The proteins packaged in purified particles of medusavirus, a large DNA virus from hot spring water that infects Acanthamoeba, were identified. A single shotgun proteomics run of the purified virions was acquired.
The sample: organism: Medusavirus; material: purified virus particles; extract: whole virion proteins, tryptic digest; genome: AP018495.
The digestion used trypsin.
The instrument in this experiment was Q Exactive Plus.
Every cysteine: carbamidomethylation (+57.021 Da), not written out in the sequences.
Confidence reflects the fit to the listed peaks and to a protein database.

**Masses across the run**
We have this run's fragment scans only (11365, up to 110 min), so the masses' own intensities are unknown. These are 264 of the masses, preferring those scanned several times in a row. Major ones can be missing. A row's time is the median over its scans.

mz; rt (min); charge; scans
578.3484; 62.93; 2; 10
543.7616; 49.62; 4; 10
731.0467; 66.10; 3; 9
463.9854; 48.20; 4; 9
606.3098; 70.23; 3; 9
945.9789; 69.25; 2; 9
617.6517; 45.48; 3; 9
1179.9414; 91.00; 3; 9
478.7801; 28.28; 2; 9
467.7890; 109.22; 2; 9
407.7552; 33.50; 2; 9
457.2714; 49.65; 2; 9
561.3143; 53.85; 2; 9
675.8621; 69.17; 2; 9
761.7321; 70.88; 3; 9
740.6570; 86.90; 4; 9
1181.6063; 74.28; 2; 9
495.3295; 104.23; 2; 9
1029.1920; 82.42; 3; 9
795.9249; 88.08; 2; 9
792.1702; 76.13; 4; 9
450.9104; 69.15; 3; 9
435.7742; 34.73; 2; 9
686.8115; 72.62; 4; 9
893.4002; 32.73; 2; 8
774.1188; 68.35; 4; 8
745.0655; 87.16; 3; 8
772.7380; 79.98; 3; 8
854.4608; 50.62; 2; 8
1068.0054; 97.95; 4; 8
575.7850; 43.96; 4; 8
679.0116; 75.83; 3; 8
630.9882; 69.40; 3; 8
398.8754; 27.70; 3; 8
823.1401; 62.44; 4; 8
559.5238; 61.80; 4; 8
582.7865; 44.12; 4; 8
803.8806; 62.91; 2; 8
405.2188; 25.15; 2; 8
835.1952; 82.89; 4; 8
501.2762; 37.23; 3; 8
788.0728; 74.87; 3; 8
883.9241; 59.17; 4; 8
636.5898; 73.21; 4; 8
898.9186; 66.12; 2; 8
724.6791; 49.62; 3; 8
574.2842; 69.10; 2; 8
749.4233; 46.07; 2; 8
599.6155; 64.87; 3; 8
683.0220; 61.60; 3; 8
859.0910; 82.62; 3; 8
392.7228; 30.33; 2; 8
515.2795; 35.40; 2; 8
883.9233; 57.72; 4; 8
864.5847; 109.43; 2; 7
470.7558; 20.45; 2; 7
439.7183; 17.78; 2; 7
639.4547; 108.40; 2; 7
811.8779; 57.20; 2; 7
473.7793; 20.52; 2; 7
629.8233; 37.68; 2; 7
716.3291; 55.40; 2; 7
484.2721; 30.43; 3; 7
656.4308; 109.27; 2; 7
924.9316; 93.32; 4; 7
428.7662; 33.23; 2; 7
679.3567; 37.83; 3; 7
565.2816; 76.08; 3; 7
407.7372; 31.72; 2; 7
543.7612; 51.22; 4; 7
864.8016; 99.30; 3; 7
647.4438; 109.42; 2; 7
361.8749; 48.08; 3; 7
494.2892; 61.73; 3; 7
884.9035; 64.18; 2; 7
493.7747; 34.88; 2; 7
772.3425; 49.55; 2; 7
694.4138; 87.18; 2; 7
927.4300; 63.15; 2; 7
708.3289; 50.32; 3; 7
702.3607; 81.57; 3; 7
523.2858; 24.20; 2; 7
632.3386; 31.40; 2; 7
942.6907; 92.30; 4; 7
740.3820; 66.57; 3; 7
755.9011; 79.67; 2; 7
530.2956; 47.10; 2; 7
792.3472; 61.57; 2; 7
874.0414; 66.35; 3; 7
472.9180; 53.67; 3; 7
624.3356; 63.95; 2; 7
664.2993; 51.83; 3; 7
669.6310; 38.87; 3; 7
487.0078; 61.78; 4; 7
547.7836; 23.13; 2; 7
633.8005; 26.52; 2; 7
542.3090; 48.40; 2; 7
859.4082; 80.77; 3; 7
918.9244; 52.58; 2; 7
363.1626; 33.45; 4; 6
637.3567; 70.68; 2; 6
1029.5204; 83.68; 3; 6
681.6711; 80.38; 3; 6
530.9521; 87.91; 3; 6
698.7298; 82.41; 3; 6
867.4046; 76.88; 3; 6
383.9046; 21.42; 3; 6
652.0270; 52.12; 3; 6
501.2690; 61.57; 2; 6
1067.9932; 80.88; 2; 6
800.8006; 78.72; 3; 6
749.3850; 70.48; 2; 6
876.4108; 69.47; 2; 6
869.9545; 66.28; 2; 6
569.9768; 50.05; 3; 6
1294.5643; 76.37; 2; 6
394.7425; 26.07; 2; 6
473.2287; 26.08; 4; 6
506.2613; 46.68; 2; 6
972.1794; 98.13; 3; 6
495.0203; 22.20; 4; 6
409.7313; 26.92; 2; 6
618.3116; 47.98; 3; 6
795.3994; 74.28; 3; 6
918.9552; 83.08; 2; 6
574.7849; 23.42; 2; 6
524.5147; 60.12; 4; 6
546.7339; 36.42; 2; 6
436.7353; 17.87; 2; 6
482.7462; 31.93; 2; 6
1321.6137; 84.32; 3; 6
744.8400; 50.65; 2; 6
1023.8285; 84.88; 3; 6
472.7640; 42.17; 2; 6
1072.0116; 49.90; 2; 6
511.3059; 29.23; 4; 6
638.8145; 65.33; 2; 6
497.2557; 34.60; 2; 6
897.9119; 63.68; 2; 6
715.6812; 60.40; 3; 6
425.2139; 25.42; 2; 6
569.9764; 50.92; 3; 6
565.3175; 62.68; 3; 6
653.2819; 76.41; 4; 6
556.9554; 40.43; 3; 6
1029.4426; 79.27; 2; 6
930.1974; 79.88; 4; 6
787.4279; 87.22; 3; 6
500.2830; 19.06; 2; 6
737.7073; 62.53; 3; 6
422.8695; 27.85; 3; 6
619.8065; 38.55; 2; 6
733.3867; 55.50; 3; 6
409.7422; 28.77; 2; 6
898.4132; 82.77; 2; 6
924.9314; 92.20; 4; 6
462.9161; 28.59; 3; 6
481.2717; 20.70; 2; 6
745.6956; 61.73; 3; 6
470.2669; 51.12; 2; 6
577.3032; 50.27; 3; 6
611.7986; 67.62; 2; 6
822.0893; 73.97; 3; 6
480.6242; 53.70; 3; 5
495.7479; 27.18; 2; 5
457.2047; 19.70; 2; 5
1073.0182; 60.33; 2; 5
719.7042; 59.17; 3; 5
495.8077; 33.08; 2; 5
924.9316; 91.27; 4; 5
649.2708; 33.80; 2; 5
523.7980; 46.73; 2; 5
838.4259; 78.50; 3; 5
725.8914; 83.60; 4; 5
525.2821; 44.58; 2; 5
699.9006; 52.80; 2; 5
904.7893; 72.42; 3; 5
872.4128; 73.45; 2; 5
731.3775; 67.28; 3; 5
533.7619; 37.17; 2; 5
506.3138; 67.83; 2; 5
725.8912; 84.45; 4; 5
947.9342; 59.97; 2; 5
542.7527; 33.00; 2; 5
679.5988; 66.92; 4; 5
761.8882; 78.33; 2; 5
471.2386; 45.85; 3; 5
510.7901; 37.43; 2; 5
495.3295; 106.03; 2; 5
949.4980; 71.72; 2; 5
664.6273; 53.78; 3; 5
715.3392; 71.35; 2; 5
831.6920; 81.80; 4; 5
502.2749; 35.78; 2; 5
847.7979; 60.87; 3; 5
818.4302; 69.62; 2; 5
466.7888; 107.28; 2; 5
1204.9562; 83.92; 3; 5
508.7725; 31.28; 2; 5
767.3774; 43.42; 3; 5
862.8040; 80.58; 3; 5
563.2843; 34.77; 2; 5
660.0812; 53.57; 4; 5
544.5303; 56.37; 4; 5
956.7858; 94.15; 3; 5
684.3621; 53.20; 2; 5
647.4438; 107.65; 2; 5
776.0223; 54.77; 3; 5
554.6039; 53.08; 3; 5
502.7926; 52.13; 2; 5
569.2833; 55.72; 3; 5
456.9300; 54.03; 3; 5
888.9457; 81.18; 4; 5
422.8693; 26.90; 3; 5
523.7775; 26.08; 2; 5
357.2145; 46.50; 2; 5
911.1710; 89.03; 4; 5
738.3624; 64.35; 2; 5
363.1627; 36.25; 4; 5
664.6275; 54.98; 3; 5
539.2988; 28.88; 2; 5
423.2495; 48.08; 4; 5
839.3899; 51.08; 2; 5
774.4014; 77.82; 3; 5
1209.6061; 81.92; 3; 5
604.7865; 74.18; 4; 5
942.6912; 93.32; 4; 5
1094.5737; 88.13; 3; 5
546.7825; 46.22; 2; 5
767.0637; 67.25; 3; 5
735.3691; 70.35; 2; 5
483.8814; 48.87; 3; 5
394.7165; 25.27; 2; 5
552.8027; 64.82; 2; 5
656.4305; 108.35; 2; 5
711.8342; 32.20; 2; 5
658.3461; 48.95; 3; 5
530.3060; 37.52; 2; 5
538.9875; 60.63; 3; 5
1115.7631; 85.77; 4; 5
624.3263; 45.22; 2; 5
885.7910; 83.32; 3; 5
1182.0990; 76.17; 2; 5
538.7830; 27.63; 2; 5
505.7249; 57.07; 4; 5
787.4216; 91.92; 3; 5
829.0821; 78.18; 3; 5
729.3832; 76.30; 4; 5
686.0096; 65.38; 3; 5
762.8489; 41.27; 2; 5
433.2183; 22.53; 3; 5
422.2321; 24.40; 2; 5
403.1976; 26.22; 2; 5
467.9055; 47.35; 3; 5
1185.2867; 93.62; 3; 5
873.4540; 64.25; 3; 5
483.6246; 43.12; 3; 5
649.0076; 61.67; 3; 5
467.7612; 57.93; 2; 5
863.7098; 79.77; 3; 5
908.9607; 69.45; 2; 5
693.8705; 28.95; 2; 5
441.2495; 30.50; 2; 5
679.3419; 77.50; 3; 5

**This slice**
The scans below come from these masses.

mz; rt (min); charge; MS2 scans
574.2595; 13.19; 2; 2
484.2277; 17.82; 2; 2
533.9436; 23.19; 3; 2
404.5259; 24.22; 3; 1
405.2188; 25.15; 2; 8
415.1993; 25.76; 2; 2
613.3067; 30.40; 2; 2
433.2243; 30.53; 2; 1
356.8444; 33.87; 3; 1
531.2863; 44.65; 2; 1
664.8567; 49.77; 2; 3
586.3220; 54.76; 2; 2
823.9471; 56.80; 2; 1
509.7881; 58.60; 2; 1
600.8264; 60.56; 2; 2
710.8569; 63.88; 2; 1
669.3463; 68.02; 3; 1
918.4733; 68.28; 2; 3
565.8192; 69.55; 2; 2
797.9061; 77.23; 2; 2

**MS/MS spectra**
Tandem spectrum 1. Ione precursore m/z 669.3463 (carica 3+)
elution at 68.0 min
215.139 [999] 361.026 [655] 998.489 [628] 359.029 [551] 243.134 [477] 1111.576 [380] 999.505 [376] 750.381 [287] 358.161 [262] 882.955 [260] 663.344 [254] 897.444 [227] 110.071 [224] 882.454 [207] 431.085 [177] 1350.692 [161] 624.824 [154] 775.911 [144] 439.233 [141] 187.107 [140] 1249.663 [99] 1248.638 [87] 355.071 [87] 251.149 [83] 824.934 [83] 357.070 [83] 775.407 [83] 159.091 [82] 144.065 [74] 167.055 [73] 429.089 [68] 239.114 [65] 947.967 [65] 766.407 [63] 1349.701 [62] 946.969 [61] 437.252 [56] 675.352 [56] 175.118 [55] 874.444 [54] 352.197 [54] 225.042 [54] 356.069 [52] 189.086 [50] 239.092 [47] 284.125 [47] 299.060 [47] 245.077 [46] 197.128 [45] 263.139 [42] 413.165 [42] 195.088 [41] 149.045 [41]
Proposed peptides:
  LEDVSITHLTFSPEYVR [firm, 99%]
Peak annotations:
  110.071 imm. H
  175.118 y1
  187.107 internal VS
  215.139 a2
  239.114 internal TH
  243.134 b2
  245.077 internal ED
  251.149 internal HL
  263.139 internal YV
  352.197 internal ITH
  358.161 b3
  437.252 y3
  439.233 b8-H2O++
  624.824 y10++
  663.344 y5
  675.352 y11++
  750.381 y6
  766.407 y13-H2O++
  775.407 y13++
  775.911 y13++ M+1
  824.934 y14++
  882.454 y15++
  882.955 y15++ M+1
  897.444 y7
  946.969 y16++
  998.489 y8
  1111.576 y9
  1248.638 y10
  1349.701 y11

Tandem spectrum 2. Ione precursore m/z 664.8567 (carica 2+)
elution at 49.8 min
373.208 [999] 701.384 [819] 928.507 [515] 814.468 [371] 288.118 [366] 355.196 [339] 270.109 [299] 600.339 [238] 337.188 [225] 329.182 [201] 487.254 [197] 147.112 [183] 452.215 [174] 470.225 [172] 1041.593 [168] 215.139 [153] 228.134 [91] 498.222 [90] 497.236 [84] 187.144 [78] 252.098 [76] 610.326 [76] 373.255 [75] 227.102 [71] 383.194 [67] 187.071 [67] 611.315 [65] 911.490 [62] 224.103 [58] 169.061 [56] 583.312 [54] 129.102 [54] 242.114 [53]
Proposed peptides:
  EGTLNITLNPEK [firm, 99%]
Peak annotations:
  129.102 y1-H2O
  147.112 y1
  169.061 b2-H2O
  187.071 b2
  187.144 internal TL-CO
  215.139 internal TL
  227.102 internal PE
  228.134 internal LN
  270.109 b3-H2O
  288.118 b3
  329.182 internal TLN
  355.196 y3-H2O
  373.208 y3
  383.194 b4-H2O
  470.225 y4-NH3
  487.254 y4
  497.236 b5-H2O
  498.222 b5-NH3
  583.312 y5-NH3
  600.339 y5
  610.326 b6-H2O
  701.384 y6
  814.468 y7
  911.490 y8-NH3
  928.507 y8
  1041.593 y9

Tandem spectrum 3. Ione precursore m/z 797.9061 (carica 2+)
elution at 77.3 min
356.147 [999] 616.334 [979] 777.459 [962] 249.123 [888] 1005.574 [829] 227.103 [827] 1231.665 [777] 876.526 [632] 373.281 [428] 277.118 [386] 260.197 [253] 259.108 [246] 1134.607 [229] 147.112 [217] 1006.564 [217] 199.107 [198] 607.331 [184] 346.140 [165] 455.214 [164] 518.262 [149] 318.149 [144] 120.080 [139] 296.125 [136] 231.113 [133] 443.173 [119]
Proposed peptides:
  EFSPEEVSSMVLIK [firm, 99%]
Peak annotations:
  120.080 imm. F
  147.112 y1
  199.107 internal PE-CO
  227.103 internal PE
  249.123 a2
  259.108 b2-H2O
  260.197 y2
  277.118 b2
  318.149 internal SMV
  346.140 b3-H2O
  356.147 internal PEE
  373.281 y3
  455.214 internal PEEV
  607.331 y11-H2O++
  616.334 y11++
  777.459 y7
  876.526 y8
  1005.574 y9
  1134.607 y10
  1231.665 y11

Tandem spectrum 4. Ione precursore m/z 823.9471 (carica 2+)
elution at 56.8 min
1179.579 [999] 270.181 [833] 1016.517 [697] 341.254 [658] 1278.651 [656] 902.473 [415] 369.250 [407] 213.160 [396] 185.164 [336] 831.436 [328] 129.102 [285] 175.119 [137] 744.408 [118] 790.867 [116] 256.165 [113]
Proposed peptides:
  VLGVVYNASNNELVR [firm, 99%]
Peak annotations:
  175.119 y1
  185.164 a2
  213.160 b2
  256.165 internal GVV
  270.181 b3
  341.254 a4
  369.250 b4
  744.408 y6
  831.436 y7
  902.473 y8
  1016.517 y9
  1179.579 y10
  1278.651 y11

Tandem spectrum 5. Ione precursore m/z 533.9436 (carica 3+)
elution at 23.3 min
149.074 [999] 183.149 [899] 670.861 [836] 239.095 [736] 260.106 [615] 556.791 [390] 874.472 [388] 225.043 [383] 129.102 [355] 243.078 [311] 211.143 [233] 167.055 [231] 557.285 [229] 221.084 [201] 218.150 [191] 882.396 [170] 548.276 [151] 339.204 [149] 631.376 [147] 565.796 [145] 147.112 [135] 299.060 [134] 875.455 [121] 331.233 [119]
Proposed peptides:
  MQPIQQDQGDKLAK [firm, 99%]
Peak annotations:
  129.102 y1-H2O
  147.112 y1
  183.149 internal PI-CO
  211.143 internal PI
  218.150 y2
  243.078 b2-NH3
  260.106 b2
  331.233 y3
  339.204 internal QPI
  556.791 y10-H2O++
  557.285 y10-NH3++
  565.796 y10++
  631.376 y6
  670.861 y12++
  874.472 y8

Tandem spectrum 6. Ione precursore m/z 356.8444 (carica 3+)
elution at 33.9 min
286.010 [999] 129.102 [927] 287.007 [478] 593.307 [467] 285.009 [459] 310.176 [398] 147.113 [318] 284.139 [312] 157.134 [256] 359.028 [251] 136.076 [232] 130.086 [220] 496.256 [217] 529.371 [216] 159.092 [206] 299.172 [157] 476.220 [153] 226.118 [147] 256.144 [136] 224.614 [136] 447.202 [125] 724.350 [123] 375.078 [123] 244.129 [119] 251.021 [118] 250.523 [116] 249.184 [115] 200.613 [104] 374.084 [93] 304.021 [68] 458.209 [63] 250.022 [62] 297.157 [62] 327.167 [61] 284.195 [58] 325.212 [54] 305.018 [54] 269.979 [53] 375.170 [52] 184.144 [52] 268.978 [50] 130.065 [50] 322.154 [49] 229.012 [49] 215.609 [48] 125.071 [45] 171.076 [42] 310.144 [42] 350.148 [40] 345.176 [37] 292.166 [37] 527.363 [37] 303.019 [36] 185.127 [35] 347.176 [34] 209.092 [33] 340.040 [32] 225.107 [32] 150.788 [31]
Proposed peptides:
  TDKMPWYK [firm, 99%]
Peak annotations:
  129.102 y1-H2O
  130.086 y1-NH3
  136.076 imm. Y
  147.113 y1
  159.092 imm. W
  292.166 y2-H2O
  297.157 y4++
  310.176 y2
  327.167 b3-H2O
  345.176 b3
  375.170 internal DKM
  447.202 internal PWY
  458.209 b4-H2O
  476.220 b4
  496.256 y3
  593.307 y4
  724.350 y5

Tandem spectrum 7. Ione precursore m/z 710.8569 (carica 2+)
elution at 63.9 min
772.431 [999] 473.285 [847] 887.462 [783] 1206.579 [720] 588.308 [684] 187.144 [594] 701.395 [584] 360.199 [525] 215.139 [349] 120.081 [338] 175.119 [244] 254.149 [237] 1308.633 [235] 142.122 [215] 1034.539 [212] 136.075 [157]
Proposed peptides:
  LTGDFDALDIANR [firm, 99%]
Peak annotations:
  120.081 imm. F
  175.119 y1
  187.144 a2
  215.139 b2
  254.149 b3-H2O
  360.199 y3
  473.285 y4
  588.308 y5
  701.395 y6
  772.431 y7
  887.462 y8
  1034.539 y9
  1206.579 y11

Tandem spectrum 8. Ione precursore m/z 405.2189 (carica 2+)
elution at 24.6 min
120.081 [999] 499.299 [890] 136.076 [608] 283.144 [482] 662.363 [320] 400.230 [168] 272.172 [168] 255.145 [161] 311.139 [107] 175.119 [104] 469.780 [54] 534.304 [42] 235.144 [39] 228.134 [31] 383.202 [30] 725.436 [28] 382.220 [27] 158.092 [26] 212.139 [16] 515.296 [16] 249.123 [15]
Proposed peptides: unidentified

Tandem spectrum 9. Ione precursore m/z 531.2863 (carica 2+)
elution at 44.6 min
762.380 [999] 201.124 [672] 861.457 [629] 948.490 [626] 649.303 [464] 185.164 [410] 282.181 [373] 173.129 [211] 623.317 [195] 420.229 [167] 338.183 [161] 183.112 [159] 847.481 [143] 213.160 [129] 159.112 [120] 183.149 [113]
Proposed peptides:
  ISVLNDCLK [firm, 99%]
Peak annotations:
  173.129 a2
  183.112 b2-H2O
  185.164 internal VL-CO
  201.124 b2
  213.160 internal VL
  282.181 b3-H2O
  420.229 y3
  649.303 y5
  762.380 y6
  861.457 y7
  948.490 y8

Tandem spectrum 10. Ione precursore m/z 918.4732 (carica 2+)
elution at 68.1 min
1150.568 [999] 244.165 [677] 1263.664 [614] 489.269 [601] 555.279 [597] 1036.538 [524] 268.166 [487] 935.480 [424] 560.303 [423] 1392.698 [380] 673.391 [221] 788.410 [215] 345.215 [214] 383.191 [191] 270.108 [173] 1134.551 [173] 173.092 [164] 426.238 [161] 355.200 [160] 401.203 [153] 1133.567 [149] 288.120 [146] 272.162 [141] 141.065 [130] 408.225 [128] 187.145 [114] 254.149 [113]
Proposed peptides:
  ATLGTELNTFDLAGSTPK [firm, 99%]
Peak annotations:
  173.092 b2
  244.165 y2
  254.149 internal TLG-H2O
  268.166 b3-H2O
  270.108 internal GTE-H2O
  272.162 internal TLG
  288.120 internal GTE
  345.215 y3
  401.203 internal LGTE
  426.238 b5-H2O
  489.269 y5
  555.279 b6-H2O
  560.303 y6
  673.391 y7
  788.410 y8
  935.480 y9
  1036.538 y10
  1133.567 y11-NH3
  1150.568 y11
  1263.664 y12
  1392.698 y13

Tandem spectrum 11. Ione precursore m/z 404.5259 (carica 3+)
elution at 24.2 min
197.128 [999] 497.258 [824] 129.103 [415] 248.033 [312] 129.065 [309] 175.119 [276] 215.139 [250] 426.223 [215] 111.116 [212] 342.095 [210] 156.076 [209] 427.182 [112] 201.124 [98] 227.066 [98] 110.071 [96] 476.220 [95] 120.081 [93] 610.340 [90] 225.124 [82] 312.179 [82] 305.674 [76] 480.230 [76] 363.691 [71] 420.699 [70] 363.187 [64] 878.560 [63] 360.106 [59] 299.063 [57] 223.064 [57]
Proposed peptides:
  EIEDDIANHR [firm, 99%]
Peak annotations:
  110.071 imm. H
  175.119 y1
  215.139 a2
  225.124 b2-H2O
  305.674 y5++
  312.179 y2
  342.095 internal EDD-H2O
  360.106 internal EDD
  363.187 y6++
  420.699 y7++
  426.223 y3
  476.220 y8-H2O++
  480.230 y4-NH3
  497.258 y4
  610.340 y5

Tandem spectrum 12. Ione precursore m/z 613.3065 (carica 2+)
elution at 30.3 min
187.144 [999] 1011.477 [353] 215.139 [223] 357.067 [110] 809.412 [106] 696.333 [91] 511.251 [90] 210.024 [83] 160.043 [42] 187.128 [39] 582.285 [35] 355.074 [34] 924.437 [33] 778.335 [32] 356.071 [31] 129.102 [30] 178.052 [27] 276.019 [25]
Proposed peptides:
  TLSDINANYSK [firm, 99%]
Peak annotations:
  129.102 y1-H2O
  187.144 a2
  215.139 b2
  511.251 y4
  582.285 y5
  696.333 y6
  809.412 y7
  924.437 y8
  1011.477 y9

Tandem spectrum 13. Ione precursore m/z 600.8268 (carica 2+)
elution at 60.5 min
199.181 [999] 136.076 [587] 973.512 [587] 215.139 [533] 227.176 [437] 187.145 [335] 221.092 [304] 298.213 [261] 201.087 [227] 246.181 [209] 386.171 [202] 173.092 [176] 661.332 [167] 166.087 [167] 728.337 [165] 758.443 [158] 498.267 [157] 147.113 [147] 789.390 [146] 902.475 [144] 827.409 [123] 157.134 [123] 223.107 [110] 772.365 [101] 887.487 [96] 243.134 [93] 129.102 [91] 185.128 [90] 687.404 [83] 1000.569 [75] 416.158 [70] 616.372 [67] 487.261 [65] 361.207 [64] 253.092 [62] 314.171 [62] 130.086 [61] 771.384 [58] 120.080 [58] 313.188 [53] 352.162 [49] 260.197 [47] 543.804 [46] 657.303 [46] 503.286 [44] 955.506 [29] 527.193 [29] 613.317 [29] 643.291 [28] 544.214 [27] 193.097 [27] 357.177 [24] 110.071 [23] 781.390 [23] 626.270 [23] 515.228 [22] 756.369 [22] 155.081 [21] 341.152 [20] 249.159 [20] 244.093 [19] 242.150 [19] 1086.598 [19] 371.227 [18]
Proposed peptides:
  AELEAALNELK [firm, 99%]
Peak annotations:
  129.102 y1-H2O
  130.086 y1-NH3
  147.113 y1
  173.092 a2
  201.087 b2
  260.197 y2
  314.171 b3
  371.227 y3-H2O
  503.286 y4
  616.372 y5
  687.404 y6
  758.443 y7
  887.487 y8
  1000.569 y9

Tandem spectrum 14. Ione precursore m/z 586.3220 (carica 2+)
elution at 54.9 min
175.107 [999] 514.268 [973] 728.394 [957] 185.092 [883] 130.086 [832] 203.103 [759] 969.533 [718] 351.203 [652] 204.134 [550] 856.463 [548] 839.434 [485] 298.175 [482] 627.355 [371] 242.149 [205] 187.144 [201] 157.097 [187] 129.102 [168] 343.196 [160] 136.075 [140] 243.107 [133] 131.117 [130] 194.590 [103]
Proposed peptides:
  TTLQTIYFGK [firm, 99%]
Peak annotations:
  129.102 y1-H2O
  130.086 y1-NH3
  136.075 imm. Y
  175.107 a2
  185.092 b2-H2O
  203.103 b2
  204.134 y2
  242.149 internal LQ
  298.175 b3-H2O
  343.196 internal TLQ
  351.203 y3
  514.268 y4
  627.355 y5
  728.394 y6
  839.434 y7-NH3
  856.463 y7
  969.533 y8

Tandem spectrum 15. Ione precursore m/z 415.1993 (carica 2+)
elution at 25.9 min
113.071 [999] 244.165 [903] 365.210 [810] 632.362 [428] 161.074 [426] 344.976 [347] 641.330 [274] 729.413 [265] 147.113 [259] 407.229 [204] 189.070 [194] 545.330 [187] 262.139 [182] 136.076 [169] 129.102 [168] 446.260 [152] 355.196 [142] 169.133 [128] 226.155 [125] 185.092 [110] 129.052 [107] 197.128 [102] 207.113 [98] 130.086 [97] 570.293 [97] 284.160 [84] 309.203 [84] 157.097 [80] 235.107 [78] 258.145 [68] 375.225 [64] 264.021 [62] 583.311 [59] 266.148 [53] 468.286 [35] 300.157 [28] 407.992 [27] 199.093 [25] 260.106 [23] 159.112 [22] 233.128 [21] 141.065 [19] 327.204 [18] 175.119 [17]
Proposed peptides:
  GMAYYPK [firm, 98%]
Peak annotations:
  129.102 y1-H2O
  130.086 y1-NH3
  136.076 imm. Y
  147.113 y1
  161.074 a2
  189.070 b2
  226.155 y2-H2O
  244.165 y2
  260.106 b3
  407.229 y3
  570.293 y4
  641.330 y5

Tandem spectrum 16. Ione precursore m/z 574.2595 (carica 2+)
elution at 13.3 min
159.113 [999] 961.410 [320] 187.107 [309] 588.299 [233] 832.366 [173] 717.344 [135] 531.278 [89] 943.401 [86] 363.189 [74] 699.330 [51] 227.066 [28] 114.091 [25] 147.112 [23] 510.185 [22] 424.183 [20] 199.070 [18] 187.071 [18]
Proposed peptides:
  SVEDEGPASEK [firm, 99%]
Peak annotations:
  147.112 y1
  159.113 a2
  187.071 internal EG
  187.107 b2
  363.189 y3
  531.278 y5
  588.299 y6
  699.330 y7-H2O
  717.344 y7
  832.366 y8
  943.401 y9-H2O
  961.410 y9

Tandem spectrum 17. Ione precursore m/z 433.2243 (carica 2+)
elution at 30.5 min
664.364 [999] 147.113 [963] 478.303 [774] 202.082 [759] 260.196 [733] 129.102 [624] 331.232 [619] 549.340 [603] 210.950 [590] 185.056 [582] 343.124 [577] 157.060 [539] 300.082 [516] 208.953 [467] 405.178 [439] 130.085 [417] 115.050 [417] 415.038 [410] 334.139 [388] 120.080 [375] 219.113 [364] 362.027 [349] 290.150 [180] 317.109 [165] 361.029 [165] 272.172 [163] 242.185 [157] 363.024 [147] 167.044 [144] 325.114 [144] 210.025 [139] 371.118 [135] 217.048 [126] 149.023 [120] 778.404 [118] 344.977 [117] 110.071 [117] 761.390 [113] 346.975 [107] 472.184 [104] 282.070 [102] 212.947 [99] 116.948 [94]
Proposed peptides:
  SNDAFALK [firm, 99%]
Peak annotations:
  120.080 imm. F
  129.102 y1-H2O
  130.085 y1-NH3
  147.113 y1
  185.056 b2-NH3
  202.082 b2
  219.113 internal AF
  242.185 y2-H2O
  260.196 y2
  290.150 internal AFA
  300.082 b3-NH3
  317.109 b3
  331.232 y3
  334.139 internal DAF
  371.118 b4-NH3
  405.178 internal DAFA
  478.303 y4
  549.340 y5
  664.364 y6
  761.390 y7-NH3
  778.404 y7

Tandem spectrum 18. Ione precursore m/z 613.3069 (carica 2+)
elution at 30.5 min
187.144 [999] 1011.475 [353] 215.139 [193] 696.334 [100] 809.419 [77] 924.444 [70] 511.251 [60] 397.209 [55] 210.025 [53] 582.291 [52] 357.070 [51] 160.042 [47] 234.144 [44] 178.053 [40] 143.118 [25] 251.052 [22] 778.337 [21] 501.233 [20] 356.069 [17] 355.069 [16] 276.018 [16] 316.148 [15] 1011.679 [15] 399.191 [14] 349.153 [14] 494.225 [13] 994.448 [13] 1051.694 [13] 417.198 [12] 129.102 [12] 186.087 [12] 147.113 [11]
The same precursor as scan 12 and at about the same time. Recurring here: scan 12's b2, y4, y5, y6, y7, y8 and y9.
Proposed peptides:
  TLSDINANYSK [firm, 99%]
Peak annotations:
  129.102 y1-H2O
  147.113 y1
  186.087 internal NA
  187.144 a2
  215.139 b2
  234.144 y2
  316.148 internal LSD
  349.153 internal ANY
  397.209 y3
  399.191 b4-H2O
  417.198 b4
  494.225 y4-NH3
  511.251 y4
  582.291 y5
  696.334 y6
  809.419 y7
  924.444 y8
  994.448 y9-NH3
  1011.475 y9

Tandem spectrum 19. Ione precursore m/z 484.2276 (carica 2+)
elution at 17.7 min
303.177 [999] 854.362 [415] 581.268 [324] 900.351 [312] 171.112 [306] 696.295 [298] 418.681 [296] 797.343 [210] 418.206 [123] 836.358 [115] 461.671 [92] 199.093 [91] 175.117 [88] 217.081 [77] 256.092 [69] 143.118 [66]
Proposed peptides:
  LGTDYDQR [firm, 99%]
Peak annotations:
  143.118 a2
  171.112 b2
  175.117 y1
  217.081 internal TD
  303.177 y2
  418.206 y3
  418.681 y7-H2O++
  581.268 y4
  696.295 y5
  797.343 y6
  836.358 y7-H2O
  854.362 y7

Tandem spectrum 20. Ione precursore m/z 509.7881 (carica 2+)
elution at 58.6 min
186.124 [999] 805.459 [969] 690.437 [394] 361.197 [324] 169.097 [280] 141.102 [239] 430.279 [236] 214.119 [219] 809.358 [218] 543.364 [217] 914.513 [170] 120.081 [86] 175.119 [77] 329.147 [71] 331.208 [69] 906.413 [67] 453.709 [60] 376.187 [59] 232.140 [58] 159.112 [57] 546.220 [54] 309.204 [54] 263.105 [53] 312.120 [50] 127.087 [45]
Proposed peptides:
  NVDFLVVGR [firm, 99%]
Peak annotations:
  120.081 imm. F
  175.119 y1
  186.124 a2
  214.119 b2
  232.140 y2
  263.105 internal DF
  312.120 b3-NH3
  329.147 b3
  331.208 y3
  376.187 internal DFL
  430.279 y4
  543.364 y5
  690.437 y6
  805.459 y7

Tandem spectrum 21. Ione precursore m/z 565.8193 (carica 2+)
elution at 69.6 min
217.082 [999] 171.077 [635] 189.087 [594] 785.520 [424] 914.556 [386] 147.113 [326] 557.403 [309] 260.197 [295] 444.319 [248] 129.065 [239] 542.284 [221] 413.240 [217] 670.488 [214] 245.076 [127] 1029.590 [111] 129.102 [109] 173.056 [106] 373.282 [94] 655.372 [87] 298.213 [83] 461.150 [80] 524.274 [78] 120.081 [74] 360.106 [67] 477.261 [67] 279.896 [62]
Proposed peptides:
  TDEDLLAIIK [firm, 99%]
Peak annotations:
  129.102 y1-H2O
  147.113 y1
  189.087 a2
  217.082 b2
  245.076 internal DE
  260.197 y2
  298.213 internal LLA
  360.106 internal DED
  373.282 y3
  413.240 internal DLLA
  444.319 y4
  461.150 b4
  557.403 y5
  670.488 y6
  785.520 y7
  914.556 y8
  1029.590 y9

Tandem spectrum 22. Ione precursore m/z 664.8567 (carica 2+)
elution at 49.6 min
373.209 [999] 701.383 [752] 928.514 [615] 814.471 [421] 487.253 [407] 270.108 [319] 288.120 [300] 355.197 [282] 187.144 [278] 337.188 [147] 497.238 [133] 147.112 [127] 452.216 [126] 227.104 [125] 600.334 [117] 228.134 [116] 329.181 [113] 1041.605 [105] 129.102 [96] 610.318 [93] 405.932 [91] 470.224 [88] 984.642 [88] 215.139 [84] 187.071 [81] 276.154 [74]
Same precursor as scan 2 and at about the same time. Recurring here: that scan's y1, y3, y4, y5, y6, y7, y8 and y9.
Proposed peptides:
  EGTLNITLNPEK [firm, 99%]
Peak annotations:
  129.102 y1-H2O
  147.112 y1
  187.071 b2
  187.144 internal TL-CO
  215.139 internal TL
  227.104 internal PE
  228.134 internal LN
  270.108 b3-H2O
  276.154 y2
  288.120 b3
  329.181 internal TLN
  355.197 y3-H2O
  373.209 y3
  470.224 y4-NH3
  487.253 y4
  497.238 b5-H2O
  600.334 y5
  610.318 b6-H2O
  701.383 y6
  814.471 y7
  928.514 y8
  1041.605 y9

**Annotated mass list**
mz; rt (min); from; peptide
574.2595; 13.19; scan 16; SVEDEGPASEK
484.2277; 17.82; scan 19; LGTDYDQR
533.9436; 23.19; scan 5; MQPIQQDQGDKLAK
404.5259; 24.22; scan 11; EIEDDIANHR
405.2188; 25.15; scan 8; unknown
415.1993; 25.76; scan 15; GMAYYPK
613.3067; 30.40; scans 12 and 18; TLSDINANYSK
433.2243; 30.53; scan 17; SNDAFALK
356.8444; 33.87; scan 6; TDKMPWYK
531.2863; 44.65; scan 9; ISVLNDCLK
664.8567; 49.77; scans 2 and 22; EGTLNITLNPEK
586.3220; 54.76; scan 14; TTLQTIYFGK
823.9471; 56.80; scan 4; VLGVVYNASNNELVR
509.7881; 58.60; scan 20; NVDFLVVGR
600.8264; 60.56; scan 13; AELEAALNELK
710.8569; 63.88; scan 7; LTGDFDALDIANR
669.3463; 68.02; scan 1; LEDVSITHLTFSPEYVR
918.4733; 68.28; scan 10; ATLGTELNTFDLAGSTPK
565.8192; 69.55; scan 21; TDEDLLAIIK
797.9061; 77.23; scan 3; EFSPEEVSSMVLIK